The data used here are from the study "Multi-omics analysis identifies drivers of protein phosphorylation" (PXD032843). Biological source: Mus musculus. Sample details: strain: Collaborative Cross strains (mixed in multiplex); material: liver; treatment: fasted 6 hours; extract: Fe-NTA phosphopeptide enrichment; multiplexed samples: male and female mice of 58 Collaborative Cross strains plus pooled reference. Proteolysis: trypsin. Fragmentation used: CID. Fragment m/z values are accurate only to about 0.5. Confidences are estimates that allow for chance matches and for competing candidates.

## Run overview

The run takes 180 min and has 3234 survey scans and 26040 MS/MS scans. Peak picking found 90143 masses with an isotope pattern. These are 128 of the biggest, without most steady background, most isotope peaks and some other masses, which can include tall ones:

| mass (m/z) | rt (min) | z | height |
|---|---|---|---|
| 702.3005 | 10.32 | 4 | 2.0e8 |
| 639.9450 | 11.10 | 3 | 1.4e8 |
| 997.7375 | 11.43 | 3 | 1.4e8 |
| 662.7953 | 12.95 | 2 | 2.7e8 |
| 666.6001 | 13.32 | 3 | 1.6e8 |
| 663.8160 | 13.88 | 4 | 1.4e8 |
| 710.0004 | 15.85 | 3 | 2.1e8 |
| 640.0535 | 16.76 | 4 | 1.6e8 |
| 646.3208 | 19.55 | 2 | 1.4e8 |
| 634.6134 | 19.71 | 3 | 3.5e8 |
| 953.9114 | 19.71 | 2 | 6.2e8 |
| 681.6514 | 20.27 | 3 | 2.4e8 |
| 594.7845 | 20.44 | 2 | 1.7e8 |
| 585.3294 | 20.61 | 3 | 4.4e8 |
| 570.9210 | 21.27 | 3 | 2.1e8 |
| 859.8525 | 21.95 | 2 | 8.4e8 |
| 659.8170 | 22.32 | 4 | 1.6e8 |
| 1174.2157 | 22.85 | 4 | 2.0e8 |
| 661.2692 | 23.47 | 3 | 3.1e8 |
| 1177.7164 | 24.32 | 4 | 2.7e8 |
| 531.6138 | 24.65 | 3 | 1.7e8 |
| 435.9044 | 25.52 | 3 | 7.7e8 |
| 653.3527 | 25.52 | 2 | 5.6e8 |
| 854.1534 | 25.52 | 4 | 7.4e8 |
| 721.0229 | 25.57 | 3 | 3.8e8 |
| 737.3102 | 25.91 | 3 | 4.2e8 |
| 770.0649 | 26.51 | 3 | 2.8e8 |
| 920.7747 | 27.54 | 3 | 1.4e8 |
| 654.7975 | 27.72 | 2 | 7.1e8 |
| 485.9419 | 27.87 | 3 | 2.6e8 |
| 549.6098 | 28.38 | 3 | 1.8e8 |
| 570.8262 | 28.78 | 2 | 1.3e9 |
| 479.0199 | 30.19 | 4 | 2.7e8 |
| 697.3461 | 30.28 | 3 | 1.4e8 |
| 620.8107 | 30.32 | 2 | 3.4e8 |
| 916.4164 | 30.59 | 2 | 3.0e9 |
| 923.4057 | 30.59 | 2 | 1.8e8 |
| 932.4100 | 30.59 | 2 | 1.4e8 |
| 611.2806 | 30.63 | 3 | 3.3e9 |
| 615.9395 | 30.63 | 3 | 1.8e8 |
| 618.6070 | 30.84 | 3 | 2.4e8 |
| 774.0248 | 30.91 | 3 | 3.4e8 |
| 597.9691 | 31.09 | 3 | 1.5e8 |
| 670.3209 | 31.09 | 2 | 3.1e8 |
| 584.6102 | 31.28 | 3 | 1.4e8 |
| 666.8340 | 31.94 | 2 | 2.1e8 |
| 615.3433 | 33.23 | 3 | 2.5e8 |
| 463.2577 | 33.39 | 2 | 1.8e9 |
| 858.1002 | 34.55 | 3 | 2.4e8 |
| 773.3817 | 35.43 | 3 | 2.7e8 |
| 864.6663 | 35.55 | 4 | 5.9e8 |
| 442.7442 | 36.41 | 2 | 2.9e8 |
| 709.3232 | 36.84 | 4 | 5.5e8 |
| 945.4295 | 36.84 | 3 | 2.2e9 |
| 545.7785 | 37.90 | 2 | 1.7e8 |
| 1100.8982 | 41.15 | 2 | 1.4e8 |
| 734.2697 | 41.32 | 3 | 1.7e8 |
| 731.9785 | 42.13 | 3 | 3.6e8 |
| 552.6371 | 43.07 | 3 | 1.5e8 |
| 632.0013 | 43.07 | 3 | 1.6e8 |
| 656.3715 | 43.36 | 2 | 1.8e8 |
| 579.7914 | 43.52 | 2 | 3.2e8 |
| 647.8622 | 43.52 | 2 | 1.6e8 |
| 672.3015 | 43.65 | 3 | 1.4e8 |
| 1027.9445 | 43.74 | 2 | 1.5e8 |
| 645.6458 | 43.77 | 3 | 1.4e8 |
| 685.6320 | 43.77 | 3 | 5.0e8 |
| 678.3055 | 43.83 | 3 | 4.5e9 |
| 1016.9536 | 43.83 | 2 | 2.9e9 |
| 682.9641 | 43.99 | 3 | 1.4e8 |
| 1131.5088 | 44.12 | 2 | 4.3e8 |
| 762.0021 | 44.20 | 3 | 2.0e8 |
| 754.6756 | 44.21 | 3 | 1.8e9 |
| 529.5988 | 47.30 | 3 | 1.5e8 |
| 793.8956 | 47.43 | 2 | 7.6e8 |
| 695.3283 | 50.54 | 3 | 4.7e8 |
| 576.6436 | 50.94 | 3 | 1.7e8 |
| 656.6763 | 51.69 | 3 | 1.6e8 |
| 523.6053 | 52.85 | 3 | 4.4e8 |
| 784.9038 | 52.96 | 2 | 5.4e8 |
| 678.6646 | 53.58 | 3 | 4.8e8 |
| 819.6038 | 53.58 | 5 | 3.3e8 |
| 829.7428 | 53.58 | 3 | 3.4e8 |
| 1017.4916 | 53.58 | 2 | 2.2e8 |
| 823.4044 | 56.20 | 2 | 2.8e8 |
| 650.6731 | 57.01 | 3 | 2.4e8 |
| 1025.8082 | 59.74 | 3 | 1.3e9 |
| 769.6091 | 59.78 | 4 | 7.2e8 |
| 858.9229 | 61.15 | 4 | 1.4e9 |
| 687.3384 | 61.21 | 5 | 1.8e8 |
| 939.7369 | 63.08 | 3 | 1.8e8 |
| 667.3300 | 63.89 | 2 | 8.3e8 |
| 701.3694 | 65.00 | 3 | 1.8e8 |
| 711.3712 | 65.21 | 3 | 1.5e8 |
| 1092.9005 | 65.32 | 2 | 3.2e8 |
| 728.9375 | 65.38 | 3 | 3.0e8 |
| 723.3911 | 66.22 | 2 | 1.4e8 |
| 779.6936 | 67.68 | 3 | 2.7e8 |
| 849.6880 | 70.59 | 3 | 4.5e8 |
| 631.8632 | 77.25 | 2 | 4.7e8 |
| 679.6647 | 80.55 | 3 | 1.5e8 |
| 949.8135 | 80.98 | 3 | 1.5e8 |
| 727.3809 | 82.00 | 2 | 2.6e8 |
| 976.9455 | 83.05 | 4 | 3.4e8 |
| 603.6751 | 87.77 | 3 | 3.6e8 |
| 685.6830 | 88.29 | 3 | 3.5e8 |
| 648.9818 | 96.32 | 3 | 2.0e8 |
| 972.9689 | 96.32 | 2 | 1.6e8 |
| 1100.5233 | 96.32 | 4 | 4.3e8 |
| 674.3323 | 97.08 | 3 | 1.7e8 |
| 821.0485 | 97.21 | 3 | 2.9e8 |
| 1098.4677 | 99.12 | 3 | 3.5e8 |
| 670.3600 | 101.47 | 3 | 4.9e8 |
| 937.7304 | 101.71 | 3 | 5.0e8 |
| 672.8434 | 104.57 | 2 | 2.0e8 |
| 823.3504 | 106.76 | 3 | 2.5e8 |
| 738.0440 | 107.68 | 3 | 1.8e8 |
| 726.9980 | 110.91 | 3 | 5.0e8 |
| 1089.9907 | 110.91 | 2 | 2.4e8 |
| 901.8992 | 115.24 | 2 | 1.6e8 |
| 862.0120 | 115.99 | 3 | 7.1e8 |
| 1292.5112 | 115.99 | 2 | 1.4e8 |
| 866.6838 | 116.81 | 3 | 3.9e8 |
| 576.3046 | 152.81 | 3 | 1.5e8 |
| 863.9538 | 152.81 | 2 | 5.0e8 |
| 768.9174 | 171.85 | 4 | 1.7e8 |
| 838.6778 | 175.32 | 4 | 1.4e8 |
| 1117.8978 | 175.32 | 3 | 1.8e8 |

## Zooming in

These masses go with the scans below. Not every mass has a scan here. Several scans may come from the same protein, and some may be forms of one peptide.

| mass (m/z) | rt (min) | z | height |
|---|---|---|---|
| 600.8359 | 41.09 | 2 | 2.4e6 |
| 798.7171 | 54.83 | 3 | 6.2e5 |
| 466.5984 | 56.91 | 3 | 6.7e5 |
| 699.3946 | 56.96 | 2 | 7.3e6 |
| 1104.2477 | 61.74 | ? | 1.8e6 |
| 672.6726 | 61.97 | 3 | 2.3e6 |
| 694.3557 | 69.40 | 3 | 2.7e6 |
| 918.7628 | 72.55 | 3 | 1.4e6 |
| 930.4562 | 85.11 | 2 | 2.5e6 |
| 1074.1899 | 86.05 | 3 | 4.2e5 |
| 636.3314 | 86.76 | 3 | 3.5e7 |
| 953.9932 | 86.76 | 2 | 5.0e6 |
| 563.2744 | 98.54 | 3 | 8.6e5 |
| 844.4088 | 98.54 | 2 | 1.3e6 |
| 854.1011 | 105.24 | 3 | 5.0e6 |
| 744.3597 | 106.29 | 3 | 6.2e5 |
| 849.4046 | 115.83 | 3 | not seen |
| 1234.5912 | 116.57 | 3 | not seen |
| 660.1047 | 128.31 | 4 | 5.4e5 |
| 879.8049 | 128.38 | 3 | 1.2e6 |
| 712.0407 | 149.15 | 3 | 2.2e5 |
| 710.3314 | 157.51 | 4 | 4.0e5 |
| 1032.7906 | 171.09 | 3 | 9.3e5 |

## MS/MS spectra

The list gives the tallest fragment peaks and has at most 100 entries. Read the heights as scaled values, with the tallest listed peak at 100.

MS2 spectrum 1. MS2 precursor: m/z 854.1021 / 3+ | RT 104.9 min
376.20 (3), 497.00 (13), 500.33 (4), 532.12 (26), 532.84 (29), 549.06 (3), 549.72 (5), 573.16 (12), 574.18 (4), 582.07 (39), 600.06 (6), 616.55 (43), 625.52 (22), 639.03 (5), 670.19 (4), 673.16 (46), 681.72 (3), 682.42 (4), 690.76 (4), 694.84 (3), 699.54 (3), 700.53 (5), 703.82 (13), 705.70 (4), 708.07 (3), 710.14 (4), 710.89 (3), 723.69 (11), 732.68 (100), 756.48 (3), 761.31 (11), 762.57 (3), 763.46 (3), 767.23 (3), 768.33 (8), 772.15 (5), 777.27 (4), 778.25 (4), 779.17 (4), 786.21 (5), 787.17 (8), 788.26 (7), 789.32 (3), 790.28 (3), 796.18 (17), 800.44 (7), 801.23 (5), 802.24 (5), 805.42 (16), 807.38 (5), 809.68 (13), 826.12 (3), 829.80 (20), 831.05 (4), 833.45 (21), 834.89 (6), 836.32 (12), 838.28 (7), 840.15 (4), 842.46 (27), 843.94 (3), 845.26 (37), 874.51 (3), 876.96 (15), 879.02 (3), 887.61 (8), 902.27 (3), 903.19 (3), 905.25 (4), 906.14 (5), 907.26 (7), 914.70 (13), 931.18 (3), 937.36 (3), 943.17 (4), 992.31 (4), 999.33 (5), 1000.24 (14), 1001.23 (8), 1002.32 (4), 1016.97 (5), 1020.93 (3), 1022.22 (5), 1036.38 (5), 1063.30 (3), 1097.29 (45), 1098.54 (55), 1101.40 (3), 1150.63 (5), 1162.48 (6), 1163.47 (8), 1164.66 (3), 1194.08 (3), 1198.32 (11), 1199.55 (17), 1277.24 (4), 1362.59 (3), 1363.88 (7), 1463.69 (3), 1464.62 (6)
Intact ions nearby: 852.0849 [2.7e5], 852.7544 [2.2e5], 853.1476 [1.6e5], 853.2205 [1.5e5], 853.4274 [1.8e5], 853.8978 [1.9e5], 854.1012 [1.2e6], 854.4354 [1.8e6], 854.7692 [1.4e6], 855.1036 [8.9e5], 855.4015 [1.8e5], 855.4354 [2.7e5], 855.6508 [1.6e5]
Candidate: [TMT6plex]-VDEPPPQAVSLTPGGVSS[Phospho]SALSR, 40%; [TMT6plex]-VDEPPPQAVSLTPGGVSSS[Phospho]ALSR, 25%; [TMT6plex]-VDEPPPQAVSLTPGGVSSSALS[Phospho]R, 25%; [TMT6plex]-VDEPPPQAVSLTPGGVS[Phospho]SSALSR, 10%
Same sequence; the site is what is uncertain.
Marked peaks under the best match:
ion	m/z
b12^2+	732.68
y11	1097.29
y9-98	845.26
b8^2+	532.12
y10	1000.24
b14^2+	809.68
a6	836.32
b3	573.16
y12	1198.32
y10 M+1	1001.23
y7	787.17
b9	1162.48
y11-98	999.33
b4	670.19
b3 M+1	574.18
y9	943.17
b7	992.31
b12	1463.69
y10-98	902.27
b8	1063.30
b11	1362.59
b5	767.23
y11^2+	549.06

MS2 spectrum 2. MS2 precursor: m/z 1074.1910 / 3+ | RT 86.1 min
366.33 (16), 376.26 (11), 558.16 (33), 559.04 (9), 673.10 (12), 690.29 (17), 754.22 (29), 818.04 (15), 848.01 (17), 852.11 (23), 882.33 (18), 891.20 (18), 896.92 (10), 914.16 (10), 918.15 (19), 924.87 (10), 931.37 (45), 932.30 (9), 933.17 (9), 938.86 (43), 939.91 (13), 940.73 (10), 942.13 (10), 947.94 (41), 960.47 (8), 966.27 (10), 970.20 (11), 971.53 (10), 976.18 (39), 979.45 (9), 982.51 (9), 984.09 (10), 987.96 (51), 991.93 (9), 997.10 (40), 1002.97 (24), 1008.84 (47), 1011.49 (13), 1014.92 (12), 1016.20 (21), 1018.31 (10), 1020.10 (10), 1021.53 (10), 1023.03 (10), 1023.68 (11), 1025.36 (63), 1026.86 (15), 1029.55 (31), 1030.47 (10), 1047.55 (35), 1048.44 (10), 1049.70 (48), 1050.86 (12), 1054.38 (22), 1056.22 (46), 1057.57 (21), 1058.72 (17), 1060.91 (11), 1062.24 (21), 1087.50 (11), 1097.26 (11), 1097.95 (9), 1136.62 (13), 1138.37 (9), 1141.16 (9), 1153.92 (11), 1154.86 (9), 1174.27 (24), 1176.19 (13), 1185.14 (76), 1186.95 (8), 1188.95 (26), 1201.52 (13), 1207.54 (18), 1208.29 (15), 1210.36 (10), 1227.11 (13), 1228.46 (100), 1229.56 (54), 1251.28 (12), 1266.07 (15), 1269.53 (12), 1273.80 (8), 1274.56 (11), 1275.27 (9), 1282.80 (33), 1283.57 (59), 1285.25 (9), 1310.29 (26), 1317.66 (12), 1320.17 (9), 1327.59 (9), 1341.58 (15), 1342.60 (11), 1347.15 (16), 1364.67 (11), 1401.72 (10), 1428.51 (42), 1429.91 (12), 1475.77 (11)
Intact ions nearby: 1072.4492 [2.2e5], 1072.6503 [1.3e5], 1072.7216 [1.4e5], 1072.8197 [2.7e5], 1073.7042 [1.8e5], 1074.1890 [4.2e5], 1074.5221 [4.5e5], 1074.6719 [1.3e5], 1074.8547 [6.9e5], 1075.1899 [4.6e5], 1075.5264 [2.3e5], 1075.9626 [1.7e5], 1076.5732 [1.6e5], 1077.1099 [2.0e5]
Candidate: [TMT6plex]-STAS[Phospho]PVPC[Carbamidomethyl]EEQC[Carbamidomethyl]HSLPTVLQGQEK[TMT6plex], 85%; [TMT6plex]-S[Phospho]TASPVPC[Carbamidomethyl]EEQC[Carbamidomethyl]HSLPTVLQGQEK[TMT6plex], 5%; [TMT6plex]-ST[Phospho]ASPVPC[Carbamidomethyl]EEQC[Carbamidomethyl]HSLPTVLQGQEK[TMT6plex], 5%
Same sequence; the site is what is uncertain.
Marked peaks under the best match:
ion	m/z
y9	1228.46
y18^2+	1185.14
y20^2+	1283.57
y9 M+1	1229.56
y16^2+	1056.22
y6	931.37
y11	1428.51
b15-98^2+	947.94
b15^2+	997.10
b4-98	558.16
b6-98	754.22
b6	852.11
b14-98^2+	891.20
y4	690.29
b20^2+	1266.07
y10	1341.58
y17^2+ or b18-18^2+	1136.62
y10 M+1	1342.60
b13^2+	896.92
y6 M+1	932.30
y15^2+	991.93
b4-98 M+1	559.04

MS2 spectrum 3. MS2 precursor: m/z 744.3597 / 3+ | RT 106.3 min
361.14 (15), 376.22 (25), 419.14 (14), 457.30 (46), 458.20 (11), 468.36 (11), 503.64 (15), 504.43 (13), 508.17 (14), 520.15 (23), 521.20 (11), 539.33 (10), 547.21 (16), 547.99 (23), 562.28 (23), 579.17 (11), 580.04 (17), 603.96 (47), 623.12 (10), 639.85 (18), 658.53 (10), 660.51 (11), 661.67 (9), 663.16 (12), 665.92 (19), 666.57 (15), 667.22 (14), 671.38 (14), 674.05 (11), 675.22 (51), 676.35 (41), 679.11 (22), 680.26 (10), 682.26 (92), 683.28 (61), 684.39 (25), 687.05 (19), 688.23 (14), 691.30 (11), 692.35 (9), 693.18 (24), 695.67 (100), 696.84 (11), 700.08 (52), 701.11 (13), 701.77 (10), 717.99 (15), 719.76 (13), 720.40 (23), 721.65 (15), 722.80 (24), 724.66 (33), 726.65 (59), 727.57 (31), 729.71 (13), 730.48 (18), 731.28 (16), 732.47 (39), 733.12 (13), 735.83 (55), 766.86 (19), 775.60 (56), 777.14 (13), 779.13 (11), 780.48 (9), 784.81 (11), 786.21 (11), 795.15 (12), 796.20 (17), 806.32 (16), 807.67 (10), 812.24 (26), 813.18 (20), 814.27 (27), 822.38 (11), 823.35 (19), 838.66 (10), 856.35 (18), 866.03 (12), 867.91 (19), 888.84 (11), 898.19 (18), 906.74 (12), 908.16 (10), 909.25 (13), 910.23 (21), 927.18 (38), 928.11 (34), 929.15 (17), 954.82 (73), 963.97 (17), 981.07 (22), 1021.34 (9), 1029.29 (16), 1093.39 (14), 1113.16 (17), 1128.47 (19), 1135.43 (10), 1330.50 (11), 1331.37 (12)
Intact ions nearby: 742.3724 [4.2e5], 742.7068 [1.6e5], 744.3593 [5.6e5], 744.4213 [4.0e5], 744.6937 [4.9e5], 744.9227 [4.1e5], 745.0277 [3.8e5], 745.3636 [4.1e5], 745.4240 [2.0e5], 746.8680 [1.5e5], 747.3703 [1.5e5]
Candidate: [TMT6plex]-QVPQPSS[Phospho]ASLDEYTLMR, 70%; [TMT6plex]-QVPQPS[Phospho]SASLDEYTLMR, 25%
Same sequence; the site is what is uncertain.
Marked peaks under the best match:
ion	m/z
b4	682.26
y12^2+	726.65
y13^2+	775.60
b10-98^2+	603.96
b2	457.30
y7	927.18
y6	812.24
y4	520.15
y7-17	910.23
b13^2+	856.35
b9-98^2+	547.21
b8-98^2+	503.64
y3	419.14
y7-18	909.25
b14^2+	906.74
b2 M+1	458.20

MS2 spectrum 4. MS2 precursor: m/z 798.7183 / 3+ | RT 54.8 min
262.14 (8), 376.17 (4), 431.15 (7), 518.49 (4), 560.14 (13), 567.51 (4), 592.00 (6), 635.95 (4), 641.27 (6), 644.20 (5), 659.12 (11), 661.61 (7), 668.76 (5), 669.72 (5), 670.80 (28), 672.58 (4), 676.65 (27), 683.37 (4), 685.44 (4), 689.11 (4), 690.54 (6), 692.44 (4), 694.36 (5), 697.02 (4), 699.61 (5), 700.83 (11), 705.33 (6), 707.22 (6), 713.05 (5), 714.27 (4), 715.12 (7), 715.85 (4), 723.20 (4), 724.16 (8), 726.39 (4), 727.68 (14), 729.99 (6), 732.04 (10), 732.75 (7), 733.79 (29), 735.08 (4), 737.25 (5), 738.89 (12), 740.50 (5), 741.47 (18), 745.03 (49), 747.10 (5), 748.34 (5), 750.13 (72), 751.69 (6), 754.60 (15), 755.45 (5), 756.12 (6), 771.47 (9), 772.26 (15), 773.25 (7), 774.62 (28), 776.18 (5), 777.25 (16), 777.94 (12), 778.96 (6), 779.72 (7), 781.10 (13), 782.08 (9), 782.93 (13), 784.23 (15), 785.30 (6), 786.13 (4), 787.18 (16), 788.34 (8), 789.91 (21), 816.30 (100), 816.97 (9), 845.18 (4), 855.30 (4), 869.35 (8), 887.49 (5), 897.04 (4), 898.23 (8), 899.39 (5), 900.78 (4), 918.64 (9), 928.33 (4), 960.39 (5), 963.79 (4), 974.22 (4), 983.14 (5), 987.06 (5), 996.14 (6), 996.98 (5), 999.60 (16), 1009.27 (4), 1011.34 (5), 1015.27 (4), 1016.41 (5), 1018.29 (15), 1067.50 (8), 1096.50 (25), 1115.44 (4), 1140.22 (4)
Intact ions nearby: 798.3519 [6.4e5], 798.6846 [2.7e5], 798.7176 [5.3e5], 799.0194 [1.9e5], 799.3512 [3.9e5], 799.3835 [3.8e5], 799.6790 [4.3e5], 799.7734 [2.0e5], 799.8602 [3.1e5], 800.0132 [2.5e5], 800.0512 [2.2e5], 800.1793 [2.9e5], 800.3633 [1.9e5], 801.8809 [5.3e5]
Candidate: [TMT6plex]-S[Phospho]TSTPNVHM[Oxidation]VSTTLHVDSR, 40%; [TMT6plex]-STST[Phospho]PNVHM[Oxidation]VSTTLHVDSR, 25%; [TMT6plex]-STS[Phospho]TPNVHM[Oxidation]VSTTLHVDSR, 20%; [TMT6plex]-ST[Phospho]STPNVHM[Oxidation]VSTTLHVDSR, 10%
Same sequence; the site is what is uncertain.
Marked peaks under the best match:
ion	m/z
b11^2+	733.79
y18^2+	999.60
b17-98^2+	1018.29
b12^2+	784.23
a6	869.35
y2	262.14
b9-98^2+	592.00
y6	726.39

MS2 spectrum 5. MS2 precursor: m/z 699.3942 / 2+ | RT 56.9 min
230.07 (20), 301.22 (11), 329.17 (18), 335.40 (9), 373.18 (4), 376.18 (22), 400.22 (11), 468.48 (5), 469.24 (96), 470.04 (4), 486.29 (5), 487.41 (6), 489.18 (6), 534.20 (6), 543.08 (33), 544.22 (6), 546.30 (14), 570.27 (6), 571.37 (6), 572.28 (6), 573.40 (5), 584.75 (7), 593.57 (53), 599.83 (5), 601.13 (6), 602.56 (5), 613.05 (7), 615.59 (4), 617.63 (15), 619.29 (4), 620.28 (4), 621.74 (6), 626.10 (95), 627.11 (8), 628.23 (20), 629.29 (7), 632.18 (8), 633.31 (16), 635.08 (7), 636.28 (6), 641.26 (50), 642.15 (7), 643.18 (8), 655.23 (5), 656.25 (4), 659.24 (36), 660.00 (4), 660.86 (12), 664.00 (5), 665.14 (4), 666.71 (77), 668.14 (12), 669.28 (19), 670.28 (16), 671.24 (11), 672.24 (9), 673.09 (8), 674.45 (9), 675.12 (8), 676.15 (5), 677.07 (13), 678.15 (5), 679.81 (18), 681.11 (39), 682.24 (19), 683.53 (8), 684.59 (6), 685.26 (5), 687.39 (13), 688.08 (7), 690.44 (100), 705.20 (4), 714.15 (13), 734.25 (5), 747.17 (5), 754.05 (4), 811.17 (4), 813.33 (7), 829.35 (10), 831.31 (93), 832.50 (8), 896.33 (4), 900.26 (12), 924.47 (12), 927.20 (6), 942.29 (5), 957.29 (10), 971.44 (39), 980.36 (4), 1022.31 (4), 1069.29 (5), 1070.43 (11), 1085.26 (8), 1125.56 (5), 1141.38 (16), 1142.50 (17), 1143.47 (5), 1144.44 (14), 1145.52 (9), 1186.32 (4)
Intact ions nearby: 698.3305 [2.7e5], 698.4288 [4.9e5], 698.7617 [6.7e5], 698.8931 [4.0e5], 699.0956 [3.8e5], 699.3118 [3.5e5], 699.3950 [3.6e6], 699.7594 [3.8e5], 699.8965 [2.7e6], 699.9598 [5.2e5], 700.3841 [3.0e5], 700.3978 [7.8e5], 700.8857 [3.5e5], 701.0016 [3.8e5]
Candidate: [TMT6plex]-VAS[Phospho]PTSGLK[TMT6plex], 98%
Marked peaks:
ion	m/z
parent-18^2+	690.44
b3-98	469.24
y6	831.31
y8-98	971.44
y1	376.18
b1	329.17
y4	633.31
y3	546.30
b8-98	924.47
b2	400.22
a1	301.22
y6 M+1	832.50
y6-18	813.33
y2	489.18
y7-18	980.36

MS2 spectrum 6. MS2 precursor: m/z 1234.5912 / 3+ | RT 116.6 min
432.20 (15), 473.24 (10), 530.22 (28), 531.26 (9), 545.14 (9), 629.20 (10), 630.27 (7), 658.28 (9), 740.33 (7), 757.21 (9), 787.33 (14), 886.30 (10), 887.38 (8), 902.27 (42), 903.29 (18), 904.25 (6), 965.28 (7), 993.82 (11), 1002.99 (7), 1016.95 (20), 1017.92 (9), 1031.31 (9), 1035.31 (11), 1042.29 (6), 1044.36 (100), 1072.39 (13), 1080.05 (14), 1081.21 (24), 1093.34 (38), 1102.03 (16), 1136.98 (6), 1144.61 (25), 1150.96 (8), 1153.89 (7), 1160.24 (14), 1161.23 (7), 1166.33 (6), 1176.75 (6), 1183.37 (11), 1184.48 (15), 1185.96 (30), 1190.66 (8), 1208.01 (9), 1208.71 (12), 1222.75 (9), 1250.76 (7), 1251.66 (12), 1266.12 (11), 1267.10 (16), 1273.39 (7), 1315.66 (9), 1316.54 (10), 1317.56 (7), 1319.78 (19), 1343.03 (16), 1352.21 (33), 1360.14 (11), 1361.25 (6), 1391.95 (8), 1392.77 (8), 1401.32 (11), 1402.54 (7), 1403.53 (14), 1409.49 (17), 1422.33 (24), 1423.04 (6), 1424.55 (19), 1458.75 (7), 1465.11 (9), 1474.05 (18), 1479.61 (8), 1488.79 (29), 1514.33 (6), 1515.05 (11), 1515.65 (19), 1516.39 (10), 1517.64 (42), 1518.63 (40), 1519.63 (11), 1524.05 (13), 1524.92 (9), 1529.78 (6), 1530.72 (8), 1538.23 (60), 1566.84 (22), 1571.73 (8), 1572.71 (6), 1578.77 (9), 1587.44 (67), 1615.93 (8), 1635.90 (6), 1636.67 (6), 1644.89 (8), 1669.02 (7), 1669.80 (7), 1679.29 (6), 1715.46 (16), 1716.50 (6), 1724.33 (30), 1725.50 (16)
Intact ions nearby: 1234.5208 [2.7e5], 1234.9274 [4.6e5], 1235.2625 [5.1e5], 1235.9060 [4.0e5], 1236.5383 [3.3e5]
Candidate: [TMT6plex]-SDLIEDEELEDTGK[TMT6plex]GS[Phospho]EDEWEQVGPK[TMT6plex], 99%
Marked peaks:
ion	m/z
y15-98^2+	1044.36
b6	902.27
b11	1517.64
b11 M+1	1518.63
y15^2+	1093.34
y3	530.22
b17-98^2+	1144.61
b14^2+	1016.95
b6 M+1	903.29
y8-17 or b17-18^2+	1184.48
b2	432.20
b16-98^2+	1080.05
b5	787.33
y7	1072.39
y2	473.24
y4	629.20
y9	1316.54
y6	886.30
b4	658.28
y5	757.21
b3	545.14
b7	1031.31
y3 M+1	531.26
b19^2+	1315.66
y18-98^2+	1222.75
y12-98	1571.73
y9 M+1	1317.56
b9	1273.39
y5-17	740.33
y12-98 M+1	1572.71
y24^2+	1635.90
y17-98^2+	1166.33
y14^2+	1042.29

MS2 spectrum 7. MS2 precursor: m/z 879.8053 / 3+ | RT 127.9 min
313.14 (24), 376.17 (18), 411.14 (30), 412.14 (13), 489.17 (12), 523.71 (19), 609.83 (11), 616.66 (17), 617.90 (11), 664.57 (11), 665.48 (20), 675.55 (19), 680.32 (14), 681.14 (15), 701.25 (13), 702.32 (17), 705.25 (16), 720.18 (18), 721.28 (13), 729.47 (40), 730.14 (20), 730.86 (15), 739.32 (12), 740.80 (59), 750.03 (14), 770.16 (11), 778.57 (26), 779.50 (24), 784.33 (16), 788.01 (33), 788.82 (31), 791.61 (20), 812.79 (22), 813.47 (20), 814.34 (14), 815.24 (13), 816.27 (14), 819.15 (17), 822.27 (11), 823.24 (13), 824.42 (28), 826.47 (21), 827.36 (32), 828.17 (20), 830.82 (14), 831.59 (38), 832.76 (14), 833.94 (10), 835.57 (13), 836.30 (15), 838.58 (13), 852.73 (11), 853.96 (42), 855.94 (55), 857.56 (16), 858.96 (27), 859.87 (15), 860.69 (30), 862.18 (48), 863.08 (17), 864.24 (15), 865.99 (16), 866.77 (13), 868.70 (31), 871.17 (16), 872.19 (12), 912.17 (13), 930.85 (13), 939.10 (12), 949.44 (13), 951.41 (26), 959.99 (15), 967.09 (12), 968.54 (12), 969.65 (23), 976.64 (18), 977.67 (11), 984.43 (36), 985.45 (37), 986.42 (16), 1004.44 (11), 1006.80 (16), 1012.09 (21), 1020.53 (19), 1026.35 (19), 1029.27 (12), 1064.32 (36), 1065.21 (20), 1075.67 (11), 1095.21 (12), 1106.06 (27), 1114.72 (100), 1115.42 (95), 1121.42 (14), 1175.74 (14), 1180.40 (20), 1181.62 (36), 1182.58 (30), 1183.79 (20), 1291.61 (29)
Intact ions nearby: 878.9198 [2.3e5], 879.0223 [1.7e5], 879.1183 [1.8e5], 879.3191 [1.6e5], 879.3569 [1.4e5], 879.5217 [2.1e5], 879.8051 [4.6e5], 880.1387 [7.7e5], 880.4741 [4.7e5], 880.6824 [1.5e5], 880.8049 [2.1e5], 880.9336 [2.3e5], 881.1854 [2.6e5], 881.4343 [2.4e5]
Candidate: [TMT6plex]-T[Phospho]PPDTELHQEPVPADLVLK[TMT6plex], 85%; [TMT6plex]-TPPDT[Phospho]ELHQEPVPADLVLK[TMT6plex], 10%
Same sequence; the site is what is uncertain.
Marked peaks under the best match:
ion	m/z
b10^2+	729.47
y7	984.43
y12^2+	788.01
b12^2+	827.36
b1	411.14
b16-98^2+	976.64
y1	376.17
b4-18	702.32
b10-98^2+	680.32
y2	489.17

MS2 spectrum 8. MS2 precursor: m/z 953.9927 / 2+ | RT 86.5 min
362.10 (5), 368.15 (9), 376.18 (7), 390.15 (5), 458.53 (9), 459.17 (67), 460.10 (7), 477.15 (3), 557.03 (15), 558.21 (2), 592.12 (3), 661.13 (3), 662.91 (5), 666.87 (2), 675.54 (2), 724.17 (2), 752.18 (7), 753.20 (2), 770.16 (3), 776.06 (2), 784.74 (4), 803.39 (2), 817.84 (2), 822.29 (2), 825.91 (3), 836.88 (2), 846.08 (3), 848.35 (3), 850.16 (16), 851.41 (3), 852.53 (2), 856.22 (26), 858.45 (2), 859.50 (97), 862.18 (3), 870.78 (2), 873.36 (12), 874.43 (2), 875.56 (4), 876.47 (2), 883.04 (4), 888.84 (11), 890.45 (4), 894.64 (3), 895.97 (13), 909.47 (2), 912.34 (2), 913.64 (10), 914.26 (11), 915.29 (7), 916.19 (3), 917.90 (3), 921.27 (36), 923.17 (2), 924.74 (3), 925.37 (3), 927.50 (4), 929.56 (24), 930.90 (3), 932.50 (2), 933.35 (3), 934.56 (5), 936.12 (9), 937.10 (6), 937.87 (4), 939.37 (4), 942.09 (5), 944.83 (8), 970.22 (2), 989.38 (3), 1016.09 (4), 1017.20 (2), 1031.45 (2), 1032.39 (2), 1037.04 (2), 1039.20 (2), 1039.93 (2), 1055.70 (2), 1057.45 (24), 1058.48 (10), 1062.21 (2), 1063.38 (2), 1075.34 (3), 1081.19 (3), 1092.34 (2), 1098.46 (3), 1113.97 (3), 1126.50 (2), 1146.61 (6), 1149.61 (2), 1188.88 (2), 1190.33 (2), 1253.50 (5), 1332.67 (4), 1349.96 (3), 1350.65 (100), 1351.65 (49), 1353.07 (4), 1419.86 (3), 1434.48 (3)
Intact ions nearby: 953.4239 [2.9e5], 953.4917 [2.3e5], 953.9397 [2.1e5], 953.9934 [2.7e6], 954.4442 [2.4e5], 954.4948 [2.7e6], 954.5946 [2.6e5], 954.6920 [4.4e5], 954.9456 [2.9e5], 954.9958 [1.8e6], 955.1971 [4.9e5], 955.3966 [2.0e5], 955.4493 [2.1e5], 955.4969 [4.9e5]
Candidate: [TMT6plex]-C[Carbamidomethyl]S[Phospho]PPVPSPLASEK[TMT6plex], 99%
Marked peaks:
ion	m/z
y11	1350.65
b2-98	459.17
y11 M+1	1351.65
y8	1057.45
b5	850.16
b2	557.03
y6	873.36
y8 M+1	1058.48
parent-18^2+	944.83
y1	376.18
b2-98 M+1	460.10
b5-98	752.18
b9-98	1146.61
y10	1253.50
a1	362.10
b1	390.15
y11-18	1332.67
a5	822.29
y6 M+1	874.43
b5-98 M+1	753.20
b2 M+1	558.21

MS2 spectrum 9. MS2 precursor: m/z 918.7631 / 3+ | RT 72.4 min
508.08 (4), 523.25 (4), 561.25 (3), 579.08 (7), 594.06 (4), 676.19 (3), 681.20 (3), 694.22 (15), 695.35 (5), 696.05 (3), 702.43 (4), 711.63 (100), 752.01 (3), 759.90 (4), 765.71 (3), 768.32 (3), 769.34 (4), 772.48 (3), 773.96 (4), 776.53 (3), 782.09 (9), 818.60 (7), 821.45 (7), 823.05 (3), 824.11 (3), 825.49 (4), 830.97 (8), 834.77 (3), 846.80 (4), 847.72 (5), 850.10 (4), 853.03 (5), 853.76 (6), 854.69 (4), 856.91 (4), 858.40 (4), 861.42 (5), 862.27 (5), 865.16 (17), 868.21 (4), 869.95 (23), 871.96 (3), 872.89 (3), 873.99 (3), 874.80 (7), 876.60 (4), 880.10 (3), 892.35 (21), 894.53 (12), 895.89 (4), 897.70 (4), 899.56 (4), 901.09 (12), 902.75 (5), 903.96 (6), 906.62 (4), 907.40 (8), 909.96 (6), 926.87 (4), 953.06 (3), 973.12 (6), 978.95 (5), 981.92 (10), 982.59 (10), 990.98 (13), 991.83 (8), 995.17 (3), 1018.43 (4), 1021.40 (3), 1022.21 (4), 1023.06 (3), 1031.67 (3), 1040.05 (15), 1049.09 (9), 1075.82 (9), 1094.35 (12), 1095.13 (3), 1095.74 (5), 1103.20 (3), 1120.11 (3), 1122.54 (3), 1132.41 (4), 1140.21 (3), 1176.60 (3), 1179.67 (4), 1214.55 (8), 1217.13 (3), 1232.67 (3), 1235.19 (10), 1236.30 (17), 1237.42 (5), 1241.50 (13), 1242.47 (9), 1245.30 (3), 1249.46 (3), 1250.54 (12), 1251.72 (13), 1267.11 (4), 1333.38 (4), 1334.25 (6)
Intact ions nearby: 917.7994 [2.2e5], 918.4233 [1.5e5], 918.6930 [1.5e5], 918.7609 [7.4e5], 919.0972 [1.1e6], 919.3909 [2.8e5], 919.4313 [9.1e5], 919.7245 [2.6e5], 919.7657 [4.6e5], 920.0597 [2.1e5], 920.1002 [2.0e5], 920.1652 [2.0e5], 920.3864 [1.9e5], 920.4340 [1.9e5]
Candidate: [TMT6plex]-SFDDEES[Phospho]VDGNRPSSAASAFK[TMT6plex], 65%; [TMT6plex]-S[Phospho]FDDEESVDGNRPSSAASAFK[TMT6plex], 30%
Same sequence; the site is what is uncertain.
Marked peaks under the best match:
ion	m/z
y12^2+	711.63
y7-18	892.35
b4	694.22
y10	1250.54
y9	1094.35
y17-98^2+	981.92
b12-98^2+	782.09
b12^2+	830.97
b3	579.08
b4 M+1	695.35
b9	1333.38
y2	523.25
b14-98^2+	873.99
b7-98	1021.40
y4	681.20

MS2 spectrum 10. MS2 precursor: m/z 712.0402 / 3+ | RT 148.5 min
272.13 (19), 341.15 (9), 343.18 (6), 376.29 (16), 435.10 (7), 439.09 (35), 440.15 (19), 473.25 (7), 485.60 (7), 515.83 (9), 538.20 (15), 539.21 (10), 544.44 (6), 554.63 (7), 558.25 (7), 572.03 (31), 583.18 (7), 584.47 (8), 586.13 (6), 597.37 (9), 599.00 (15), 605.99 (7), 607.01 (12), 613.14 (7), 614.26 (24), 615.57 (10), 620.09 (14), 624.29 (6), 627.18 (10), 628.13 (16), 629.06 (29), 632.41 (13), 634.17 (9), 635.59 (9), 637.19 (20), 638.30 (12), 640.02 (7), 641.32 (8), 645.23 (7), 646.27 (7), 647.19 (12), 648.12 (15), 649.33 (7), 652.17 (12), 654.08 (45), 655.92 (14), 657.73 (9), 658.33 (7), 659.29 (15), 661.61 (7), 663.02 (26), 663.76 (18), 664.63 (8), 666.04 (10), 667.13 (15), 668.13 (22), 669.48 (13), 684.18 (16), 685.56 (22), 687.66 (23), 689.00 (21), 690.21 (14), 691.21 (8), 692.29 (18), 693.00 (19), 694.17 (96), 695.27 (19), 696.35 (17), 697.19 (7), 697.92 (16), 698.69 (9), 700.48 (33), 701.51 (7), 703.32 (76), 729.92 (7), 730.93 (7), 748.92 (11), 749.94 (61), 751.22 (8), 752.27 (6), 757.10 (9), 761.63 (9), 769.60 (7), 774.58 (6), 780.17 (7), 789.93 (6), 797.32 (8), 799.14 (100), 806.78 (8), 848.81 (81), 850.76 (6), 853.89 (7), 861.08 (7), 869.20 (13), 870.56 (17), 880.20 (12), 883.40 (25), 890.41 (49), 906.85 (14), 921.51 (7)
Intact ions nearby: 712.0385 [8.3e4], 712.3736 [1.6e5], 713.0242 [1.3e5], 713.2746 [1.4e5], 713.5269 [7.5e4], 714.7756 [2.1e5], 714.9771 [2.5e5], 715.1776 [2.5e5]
Candidate: [TMT6plex]-TPQEAITDGLEIVVS[Phospho]PR, 99%
Marked peaks:
ion	m/z
b13^2+	799.14
b14^2+	848.81
y3	439.09
b9^2+	572.03
y5	637.19
y2	272.13
b11^2+	693.00
y4	538.20
y3-98	341.15

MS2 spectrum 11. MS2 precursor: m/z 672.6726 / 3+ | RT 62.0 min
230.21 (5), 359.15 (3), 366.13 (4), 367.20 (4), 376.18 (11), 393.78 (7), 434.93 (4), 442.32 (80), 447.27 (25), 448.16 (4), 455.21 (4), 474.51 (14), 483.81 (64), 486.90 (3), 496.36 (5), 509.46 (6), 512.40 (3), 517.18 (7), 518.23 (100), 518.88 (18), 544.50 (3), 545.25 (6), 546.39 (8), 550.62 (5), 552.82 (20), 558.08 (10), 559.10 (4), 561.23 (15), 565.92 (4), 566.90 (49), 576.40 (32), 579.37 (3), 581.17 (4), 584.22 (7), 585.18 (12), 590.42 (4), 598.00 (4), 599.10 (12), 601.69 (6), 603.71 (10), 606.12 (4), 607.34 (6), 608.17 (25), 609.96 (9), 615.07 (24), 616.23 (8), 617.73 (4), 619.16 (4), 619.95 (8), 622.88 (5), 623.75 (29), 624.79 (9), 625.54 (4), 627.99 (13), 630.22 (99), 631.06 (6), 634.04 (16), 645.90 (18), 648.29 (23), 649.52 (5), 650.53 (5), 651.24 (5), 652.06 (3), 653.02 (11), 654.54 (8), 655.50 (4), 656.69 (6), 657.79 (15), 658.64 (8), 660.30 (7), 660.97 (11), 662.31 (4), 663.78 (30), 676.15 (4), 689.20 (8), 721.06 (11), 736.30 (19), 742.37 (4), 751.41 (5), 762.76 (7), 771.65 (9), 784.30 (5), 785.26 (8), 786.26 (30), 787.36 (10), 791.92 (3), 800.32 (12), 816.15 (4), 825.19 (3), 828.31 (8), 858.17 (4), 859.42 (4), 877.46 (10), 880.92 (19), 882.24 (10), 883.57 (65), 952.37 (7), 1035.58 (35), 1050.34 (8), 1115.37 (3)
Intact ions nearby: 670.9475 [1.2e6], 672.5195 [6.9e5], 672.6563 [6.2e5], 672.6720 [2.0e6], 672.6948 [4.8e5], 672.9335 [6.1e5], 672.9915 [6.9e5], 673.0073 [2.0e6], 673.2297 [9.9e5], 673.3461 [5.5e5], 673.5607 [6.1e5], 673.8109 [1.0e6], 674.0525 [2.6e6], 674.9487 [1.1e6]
Candidate: [TMT6plex]-RFC[Carbamidomethyl]TGDS[Phospho]PPLEAK[TMT6plex], 95%
Marked peaks:
ion	m/z
b7-98^2+	518.23
y6^2+	442.32
y6	883.57
b6^2+	483.81
b8-98^2+	566.90
b7-98	1035.58
y3	576.40
y5	786.26
y2	447.27
b11-98^2+	736.30
b10^2+	721.06
y1	376.18
y5 M+1	787.36
b11^2+	785.26
y11^2+	742.37
y2 M+1	448.16
y10^2+	662.31

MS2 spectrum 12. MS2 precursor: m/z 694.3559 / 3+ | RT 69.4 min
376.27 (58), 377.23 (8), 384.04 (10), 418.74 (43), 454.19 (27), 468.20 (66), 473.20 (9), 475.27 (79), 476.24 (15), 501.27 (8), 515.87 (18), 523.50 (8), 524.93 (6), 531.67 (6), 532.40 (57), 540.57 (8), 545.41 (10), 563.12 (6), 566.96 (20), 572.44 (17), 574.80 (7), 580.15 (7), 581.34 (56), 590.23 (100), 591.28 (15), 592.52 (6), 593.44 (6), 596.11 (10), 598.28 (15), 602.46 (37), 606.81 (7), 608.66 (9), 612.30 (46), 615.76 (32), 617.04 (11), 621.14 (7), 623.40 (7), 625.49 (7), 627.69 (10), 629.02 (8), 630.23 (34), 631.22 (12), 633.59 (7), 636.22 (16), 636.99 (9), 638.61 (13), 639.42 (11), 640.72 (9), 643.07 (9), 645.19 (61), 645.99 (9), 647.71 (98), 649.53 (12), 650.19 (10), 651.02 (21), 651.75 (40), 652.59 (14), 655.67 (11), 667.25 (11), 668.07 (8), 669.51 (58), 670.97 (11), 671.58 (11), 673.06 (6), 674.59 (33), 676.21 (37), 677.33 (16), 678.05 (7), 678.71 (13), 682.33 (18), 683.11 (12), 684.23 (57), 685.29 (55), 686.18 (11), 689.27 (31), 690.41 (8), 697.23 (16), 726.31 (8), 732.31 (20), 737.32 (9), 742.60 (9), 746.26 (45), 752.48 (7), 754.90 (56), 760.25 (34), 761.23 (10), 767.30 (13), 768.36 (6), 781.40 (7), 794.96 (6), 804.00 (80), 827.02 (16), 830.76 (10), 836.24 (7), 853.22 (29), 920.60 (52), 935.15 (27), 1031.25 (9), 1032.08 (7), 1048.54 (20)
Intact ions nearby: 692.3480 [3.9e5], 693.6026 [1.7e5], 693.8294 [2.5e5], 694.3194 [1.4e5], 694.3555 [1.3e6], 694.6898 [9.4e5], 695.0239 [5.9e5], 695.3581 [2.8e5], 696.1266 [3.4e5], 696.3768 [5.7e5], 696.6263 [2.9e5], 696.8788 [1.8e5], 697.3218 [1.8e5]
Candidate: [TMT6plex]-SALEHS[Phospho]VQC[Carbamidomethyl]AVDVK[TMT6plex], 99%
Marked peaks:
ion	m/z
y3	590.23
b10-98^2+	647.71
b12^2+	804.00
y2	475.27
b7-98^2+ or b6^2+	468.20
y1	376.27
b8-98^2+	532.40
b12-98^2+	754.90
b8^2+	581.34
y6	920.60
b9-98^2+ or b4-18	612.30
b11^2+	746.26
b6-98^2+	418.74
y5	760.25
b4	630.23
y4	689.27
b13^2+	853.22
y7	1048.54
b11-98^2+ or b10^2+	697.23
y2 M+1	476.24
y3 M+1	591.28
b5	767.30
b4 M+1	631.22
y5 M+1	761.23
a3	473.20
b3	501.27
y1 M+1	377.23
y4 M+1	690.41
y10^2+	726.31
b6-98	836.24
b5 M+1	768.36
y7^2+	524.93

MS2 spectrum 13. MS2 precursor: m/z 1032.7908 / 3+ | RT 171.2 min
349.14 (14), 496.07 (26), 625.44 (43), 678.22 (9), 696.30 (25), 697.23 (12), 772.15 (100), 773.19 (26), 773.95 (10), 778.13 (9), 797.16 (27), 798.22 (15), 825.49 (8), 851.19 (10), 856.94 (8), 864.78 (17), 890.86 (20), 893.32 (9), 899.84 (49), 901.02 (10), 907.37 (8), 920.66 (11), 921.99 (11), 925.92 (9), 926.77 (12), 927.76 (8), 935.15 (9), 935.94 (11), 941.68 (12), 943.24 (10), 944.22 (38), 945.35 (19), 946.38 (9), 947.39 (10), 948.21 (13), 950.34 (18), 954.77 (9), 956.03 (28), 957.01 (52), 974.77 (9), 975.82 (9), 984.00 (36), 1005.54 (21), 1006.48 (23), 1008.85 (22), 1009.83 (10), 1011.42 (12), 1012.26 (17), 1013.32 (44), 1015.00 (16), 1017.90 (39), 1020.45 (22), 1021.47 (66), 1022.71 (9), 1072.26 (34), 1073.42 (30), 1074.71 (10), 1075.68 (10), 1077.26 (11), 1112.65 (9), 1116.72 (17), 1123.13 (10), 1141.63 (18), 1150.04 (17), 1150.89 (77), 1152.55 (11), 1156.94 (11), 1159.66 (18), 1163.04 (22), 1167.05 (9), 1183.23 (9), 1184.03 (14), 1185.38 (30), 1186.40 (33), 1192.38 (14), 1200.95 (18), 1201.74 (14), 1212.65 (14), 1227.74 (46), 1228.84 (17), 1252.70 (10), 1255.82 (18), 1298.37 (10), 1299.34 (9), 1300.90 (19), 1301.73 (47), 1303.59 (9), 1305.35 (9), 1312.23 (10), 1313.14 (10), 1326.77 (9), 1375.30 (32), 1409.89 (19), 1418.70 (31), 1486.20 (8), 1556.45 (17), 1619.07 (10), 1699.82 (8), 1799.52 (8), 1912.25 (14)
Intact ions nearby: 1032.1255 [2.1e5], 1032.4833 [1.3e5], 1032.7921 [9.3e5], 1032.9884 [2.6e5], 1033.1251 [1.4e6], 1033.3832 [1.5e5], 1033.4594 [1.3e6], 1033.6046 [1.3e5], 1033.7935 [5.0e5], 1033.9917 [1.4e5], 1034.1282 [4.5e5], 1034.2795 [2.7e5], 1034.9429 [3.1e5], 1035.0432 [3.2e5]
Candidate: [TMT6plex]-S[Phospho]PM[Oxidation]MPENAENEGDALLQFTAEFSSR, 50%; [TMT6plex]-S[Phospho]PMM[Oxidation]PENAENEGDALLQFTAEFSSR, 50%
Same sequence; the site is what is uncertain.
Marked peaks under the best match:
ion	m/z
b4	772.15
b18^2+	1150.89
b14^2+	899.84
y23^2+	1301.73
b16^2+	1013.32
y8	944.22
y18-18^2+	984.00
y9	1072.26
y10	1185.38
y7	797.16
b4 M+1	773.19
y4	496.07
y6	696.30
y21^2+	1163.04
b14-18^2+	890.86
b21^2+	1300.90
y8 M+1	945.35
b19^2+	1200.95
y7 M+1	798.22
y6 M+1	697.23
b17^2+	1077.26
b5-18 or b14-98^2+	851.19
b15-18^2+	947.39
y11	1298.37
y11 M+1	1299.34
b8	1183.23
b15-98^2+	907.37

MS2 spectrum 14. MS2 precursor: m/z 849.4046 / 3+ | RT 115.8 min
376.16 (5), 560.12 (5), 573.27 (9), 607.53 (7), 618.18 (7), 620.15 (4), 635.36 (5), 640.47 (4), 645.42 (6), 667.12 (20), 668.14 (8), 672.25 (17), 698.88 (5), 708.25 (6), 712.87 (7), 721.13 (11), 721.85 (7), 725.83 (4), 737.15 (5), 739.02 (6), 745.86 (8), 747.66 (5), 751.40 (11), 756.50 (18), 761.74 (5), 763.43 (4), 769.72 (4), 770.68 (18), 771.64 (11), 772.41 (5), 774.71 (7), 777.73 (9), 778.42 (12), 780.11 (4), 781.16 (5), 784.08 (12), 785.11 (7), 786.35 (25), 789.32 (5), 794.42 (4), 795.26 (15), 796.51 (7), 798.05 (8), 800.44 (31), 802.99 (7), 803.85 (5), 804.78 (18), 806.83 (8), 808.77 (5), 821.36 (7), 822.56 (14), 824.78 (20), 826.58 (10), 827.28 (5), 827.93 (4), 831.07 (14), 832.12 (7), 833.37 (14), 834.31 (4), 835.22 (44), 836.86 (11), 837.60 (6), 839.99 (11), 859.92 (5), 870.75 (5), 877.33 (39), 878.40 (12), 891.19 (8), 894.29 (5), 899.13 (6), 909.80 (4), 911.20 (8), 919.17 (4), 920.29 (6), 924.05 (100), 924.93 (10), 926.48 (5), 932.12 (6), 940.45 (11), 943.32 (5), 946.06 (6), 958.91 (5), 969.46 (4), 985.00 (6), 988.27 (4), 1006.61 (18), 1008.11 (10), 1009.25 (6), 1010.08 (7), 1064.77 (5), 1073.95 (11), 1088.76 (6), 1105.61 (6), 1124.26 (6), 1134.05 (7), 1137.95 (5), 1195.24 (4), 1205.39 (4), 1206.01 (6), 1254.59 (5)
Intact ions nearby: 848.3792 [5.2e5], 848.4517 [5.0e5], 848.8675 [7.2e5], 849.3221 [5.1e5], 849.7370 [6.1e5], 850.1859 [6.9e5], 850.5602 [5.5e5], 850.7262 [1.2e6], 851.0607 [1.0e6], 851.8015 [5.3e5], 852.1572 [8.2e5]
Candidate: [TMT6plex]-DC[Carbamidomethyl]LFENHS[Phospho]EVEPLPGIQPR, 99%
Marked peaks:
ion	m/z
b11^2+	835.22
y8	877.33
b11-98^2+	786.35
y6	667.12
y9	1006.61
b10^2+	770.68
b9-98^2+	672.25
y8 M+1	878.40
b16^2+	1073.95
b13^2+	940.45
y14-98^2+	777.73
b7^2+	573.27
y6 M+1	668.14
b3	618.18
y10	1105.61
b5	894.29

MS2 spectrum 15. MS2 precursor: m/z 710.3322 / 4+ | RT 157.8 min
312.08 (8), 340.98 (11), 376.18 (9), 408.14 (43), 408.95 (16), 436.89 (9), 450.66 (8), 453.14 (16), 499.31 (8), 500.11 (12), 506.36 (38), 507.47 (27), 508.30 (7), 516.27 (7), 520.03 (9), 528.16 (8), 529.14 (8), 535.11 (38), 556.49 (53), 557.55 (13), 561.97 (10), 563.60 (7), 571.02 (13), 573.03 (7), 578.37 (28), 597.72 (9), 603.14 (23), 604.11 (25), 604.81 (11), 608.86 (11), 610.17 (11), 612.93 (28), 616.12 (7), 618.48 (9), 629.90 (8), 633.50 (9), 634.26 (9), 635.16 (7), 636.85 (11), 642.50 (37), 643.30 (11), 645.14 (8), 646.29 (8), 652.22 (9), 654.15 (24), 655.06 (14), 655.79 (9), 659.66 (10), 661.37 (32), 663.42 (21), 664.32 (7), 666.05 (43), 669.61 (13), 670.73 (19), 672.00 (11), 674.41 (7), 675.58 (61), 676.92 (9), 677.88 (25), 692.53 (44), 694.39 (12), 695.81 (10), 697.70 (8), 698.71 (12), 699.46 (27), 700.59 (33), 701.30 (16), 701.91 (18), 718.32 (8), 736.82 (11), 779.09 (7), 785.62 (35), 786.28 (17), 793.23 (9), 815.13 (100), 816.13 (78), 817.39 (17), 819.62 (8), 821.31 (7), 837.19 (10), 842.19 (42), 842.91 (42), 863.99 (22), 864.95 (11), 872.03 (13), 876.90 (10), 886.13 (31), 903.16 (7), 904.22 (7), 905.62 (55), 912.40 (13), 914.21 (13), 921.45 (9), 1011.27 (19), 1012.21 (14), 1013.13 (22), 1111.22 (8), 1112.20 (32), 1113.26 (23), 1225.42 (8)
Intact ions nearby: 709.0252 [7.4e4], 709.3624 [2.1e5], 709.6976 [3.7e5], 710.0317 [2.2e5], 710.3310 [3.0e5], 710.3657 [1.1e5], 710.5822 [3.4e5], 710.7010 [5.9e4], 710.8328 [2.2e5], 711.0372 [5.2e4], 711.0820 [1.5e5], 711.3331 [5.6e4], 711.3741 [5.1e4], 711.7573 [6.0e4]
Candidate: [TMT6plex]-TC[Carbamidomethyl]DS[Phospho]PQNPVDFISGPVPDSPFPR, 95%; [TMT6plex]-T[Phospho]C[Carbamidomethyl]DSPQNPVDFISGPVPDSPFPR, 5%
Same sequence; the site is what is uncertain.
Marked peaks under the best match:
ion	m/z
y7 or y15^2+	815.13
b14-18^2+	905.62
y7^2+	408.14
b12^2+	842.19
y9^2+	506.36
y10^2+	535.11
b11^2+	785.62
b7	1112.20
b13^2+	886.13
y11^2+ or a3	578.37
y5	603.14
y16^2+	863.99
y6-17	701.30
b11-98^2+	736.82
b13-98^2+	837.19
y6	718.32
y4-17	499.31
y4	516.27

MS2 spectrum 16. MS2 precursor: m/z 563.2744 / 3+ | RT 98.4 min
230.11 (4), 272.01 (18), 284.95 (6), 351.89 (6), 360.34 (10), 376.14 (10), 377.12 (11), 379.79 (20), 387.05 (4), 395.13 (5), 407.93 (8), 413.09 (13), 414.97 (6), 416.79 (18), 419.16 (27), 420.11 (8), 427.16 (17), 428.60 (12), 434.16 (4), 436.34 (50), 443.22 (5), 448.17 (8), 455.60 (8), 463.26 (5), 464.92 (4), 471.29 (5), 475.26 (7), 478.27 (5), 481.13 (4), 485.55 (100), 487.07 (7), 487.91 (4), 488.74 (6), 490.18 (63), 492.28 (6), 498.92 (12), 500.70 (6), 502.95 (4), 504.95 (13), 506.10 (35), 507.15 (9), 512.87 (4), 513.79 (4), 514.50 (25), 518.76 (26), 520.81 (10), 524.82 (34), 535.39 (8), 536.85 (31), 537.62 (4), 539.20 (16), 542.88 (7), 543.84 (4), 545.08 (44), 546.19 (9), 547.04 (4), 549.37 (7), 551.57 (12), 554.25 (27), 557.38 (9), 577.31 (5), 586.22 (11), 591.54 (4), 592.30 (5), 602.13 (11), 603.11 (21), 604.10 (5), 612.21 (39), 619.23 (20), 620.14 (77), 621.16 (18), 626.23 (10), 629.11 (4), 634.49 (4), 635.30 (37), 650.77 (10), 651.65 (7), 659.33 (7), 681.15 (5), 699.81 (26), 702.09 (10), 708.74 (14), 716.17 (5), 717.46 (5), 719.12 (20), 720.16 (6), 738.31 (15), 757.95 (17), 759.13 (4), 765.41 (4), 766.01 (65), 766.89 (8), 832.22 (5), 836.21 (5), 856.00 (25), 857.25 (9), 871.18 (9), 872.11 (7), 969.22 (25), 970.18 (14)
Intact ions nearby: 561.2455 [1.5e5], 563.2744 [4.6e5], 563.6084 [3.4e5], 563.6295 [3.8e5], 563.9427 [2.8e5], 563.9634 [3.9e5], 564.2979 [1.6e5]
Candidate: [TMT6plex]-QAS[Phospho]MELVNSFPR, 99%
Marked peaks:
ion	m/z
b6^2+ or b7-98^2+	485.55
y5	620.14
b6-98^2+	436.34
b9^2+	635.30
y4	506.10
y3	419.16
b10-18^2+	699.81
b5	856.00
b6	969.22
y5-17	603.11
y6	719.12
y7^2+	416.79
y2	272.01
y5 M+1	621.16
b6 M+1	970.18
b10^2+ or b11-98^2+	708.74
b9-98^2+	586.22
y5-18	602.13
y6^2+	360.34
b9-18^2+	626.23
parent-18^3+	557.38
y4 M+1	507.15
y3 M+1	420.11
y6 M+1	720.16
y5-17 M+1	604.10
y7	832.22
y8^2+	481.13
b4-98	629.11

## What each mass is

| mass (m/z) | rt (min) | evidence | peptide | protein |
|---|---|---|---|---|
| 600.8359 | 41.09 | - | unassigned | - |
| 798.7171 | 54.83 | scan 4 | [TMT6plex]-S[Phospho]TSTPNVHM[Oxidation]VSTTLHVDSR (site uncertain) | Raf1 |
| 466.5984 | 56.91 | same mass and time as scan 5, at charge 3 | [TMT6plex]-VAS[Phospho]PTSGLK[TMT6plex] | Irs2 |
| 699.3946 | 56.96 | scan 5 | [TMT6plex]-VAS[Phospho]PTSGLK[TMT6plex] | Irs2 |
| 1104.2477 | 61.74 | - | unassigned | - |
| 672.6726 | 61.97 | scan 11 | [TMT6plex]-RFC[Carbamidomethyl]TGDS[Phospho]PPLEAK[TMT6plex] | Sowahc |
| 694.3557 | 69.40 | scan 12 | [TMT6plex]-SALEHS[Phospho]VQC[Carbamidomethyl]AVDVK[TMT6plex] | Cat |
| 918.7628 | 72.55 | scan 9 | [TMT6plex]-SFDDEES[Phospho]VDGNRPSSAASAFK[TMT6plex] (site uncertain) | Clasp2 |
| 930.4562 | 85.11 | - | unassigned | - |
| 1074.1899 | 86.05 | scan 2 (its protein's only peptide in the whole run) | [TMT6plex]-STAS[Phospho]PVPC[Carbamidomethyl]EEQC[Carbamidomethyl]HSLPTVLQGQEK[TMT6plex] (site uncertain) | Jmy (rests on one peptide) |
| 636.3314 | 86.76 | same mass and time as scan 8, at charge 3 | [TMT6plex]-C[Carbamidomethyl]S[Phospho]PPVPSPLASEK[TMT6plex] | Usp10 |
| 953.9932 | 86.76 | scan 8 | [TMT6plex]-C[Carbamidomethyl]S[Phospho]PPVPSPLASEK[TMT6plex] | Usp10 |
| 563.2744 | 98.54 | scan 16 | [TMT6plex]-QAS[Phospho]MELVNSFPR | Myct1 |
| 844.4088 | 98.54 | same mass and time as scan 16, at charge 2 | [TMT6plex]-QAS[Phospho]MELVNSFPR | Myct1 |
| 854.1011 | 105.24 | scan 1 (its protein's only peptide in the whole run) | [TMT6plex]-VDEPPPQAVSLTPGGVSS[Phospho]SALSR (site uncertain) | Esam (rests on one peptide) |
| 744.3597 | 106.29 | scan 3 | [TMT6plex]-QVPQPSS[Phospho]ASLDEYTLMR (site uncertain) | Irs2 |
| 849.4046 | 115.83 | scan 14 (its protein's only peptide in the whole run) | [TMT6plex]-DC[Carbamidomethyl]LFENHS[Phospho]EVEPLPGIQPR | Pgcka1 (rests on one peptide) |
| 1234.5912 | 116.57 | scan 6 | [TMT6plex]-SDLIEDEELEDTGK[TMT6plex]GS[Phospho]EDEWEQVGPK[TMT6plex] | Usp10 |
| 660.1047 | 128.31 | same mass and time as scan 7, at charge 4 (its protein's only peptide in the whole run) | [TMT6plex]-T[Phospho]PPDTELHQEPVPADLVLK[TMT6plex] (site uncertain) | Fyco1 (rests on one peptide) |
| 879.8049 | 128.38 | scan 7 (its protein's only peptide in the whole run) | [TMT6plex]-T[Phospho]PPDTELHQEPVPADLVLK[TMT6plex] (site uncertain) | Fyco1 (rests on one peptide) |
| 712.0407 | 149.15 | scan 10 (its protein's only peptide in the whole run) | [TMT6plex]-TPQEAITDGLEIVVS[Phospho]PR | Rnf2 (rests on one peptide) |
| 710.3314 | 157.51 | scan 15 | [TMT6plex]-TC[Carbamidomethyl]DS[Phospho]PQNPVDFISGPVPDSPFPR (site uncertain) | Usp10 |
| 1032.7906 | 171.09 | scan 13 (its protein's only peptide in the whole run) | [TMT6plex]-S[Phospho]PM[Oxidation]MPENAENEGDALLQFTAEFSSR (site uncertain) | Faf1 (rests on one peptide) |

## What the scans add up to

- Scans 3 and 5: 2 peptides of Insulin receptor substrate 2 (Irs2, P81122). These scans cover residues 582-598 and 1087-1095 of its 1321 residues.
- Scans 6, 8 and 15: 3 peptides of Ubiquitin carboxyl-terminal hydrolase 10 (Usp10, P52479). These scans cover residues 205-227, 358-370 and 555-580 of its 792 residues.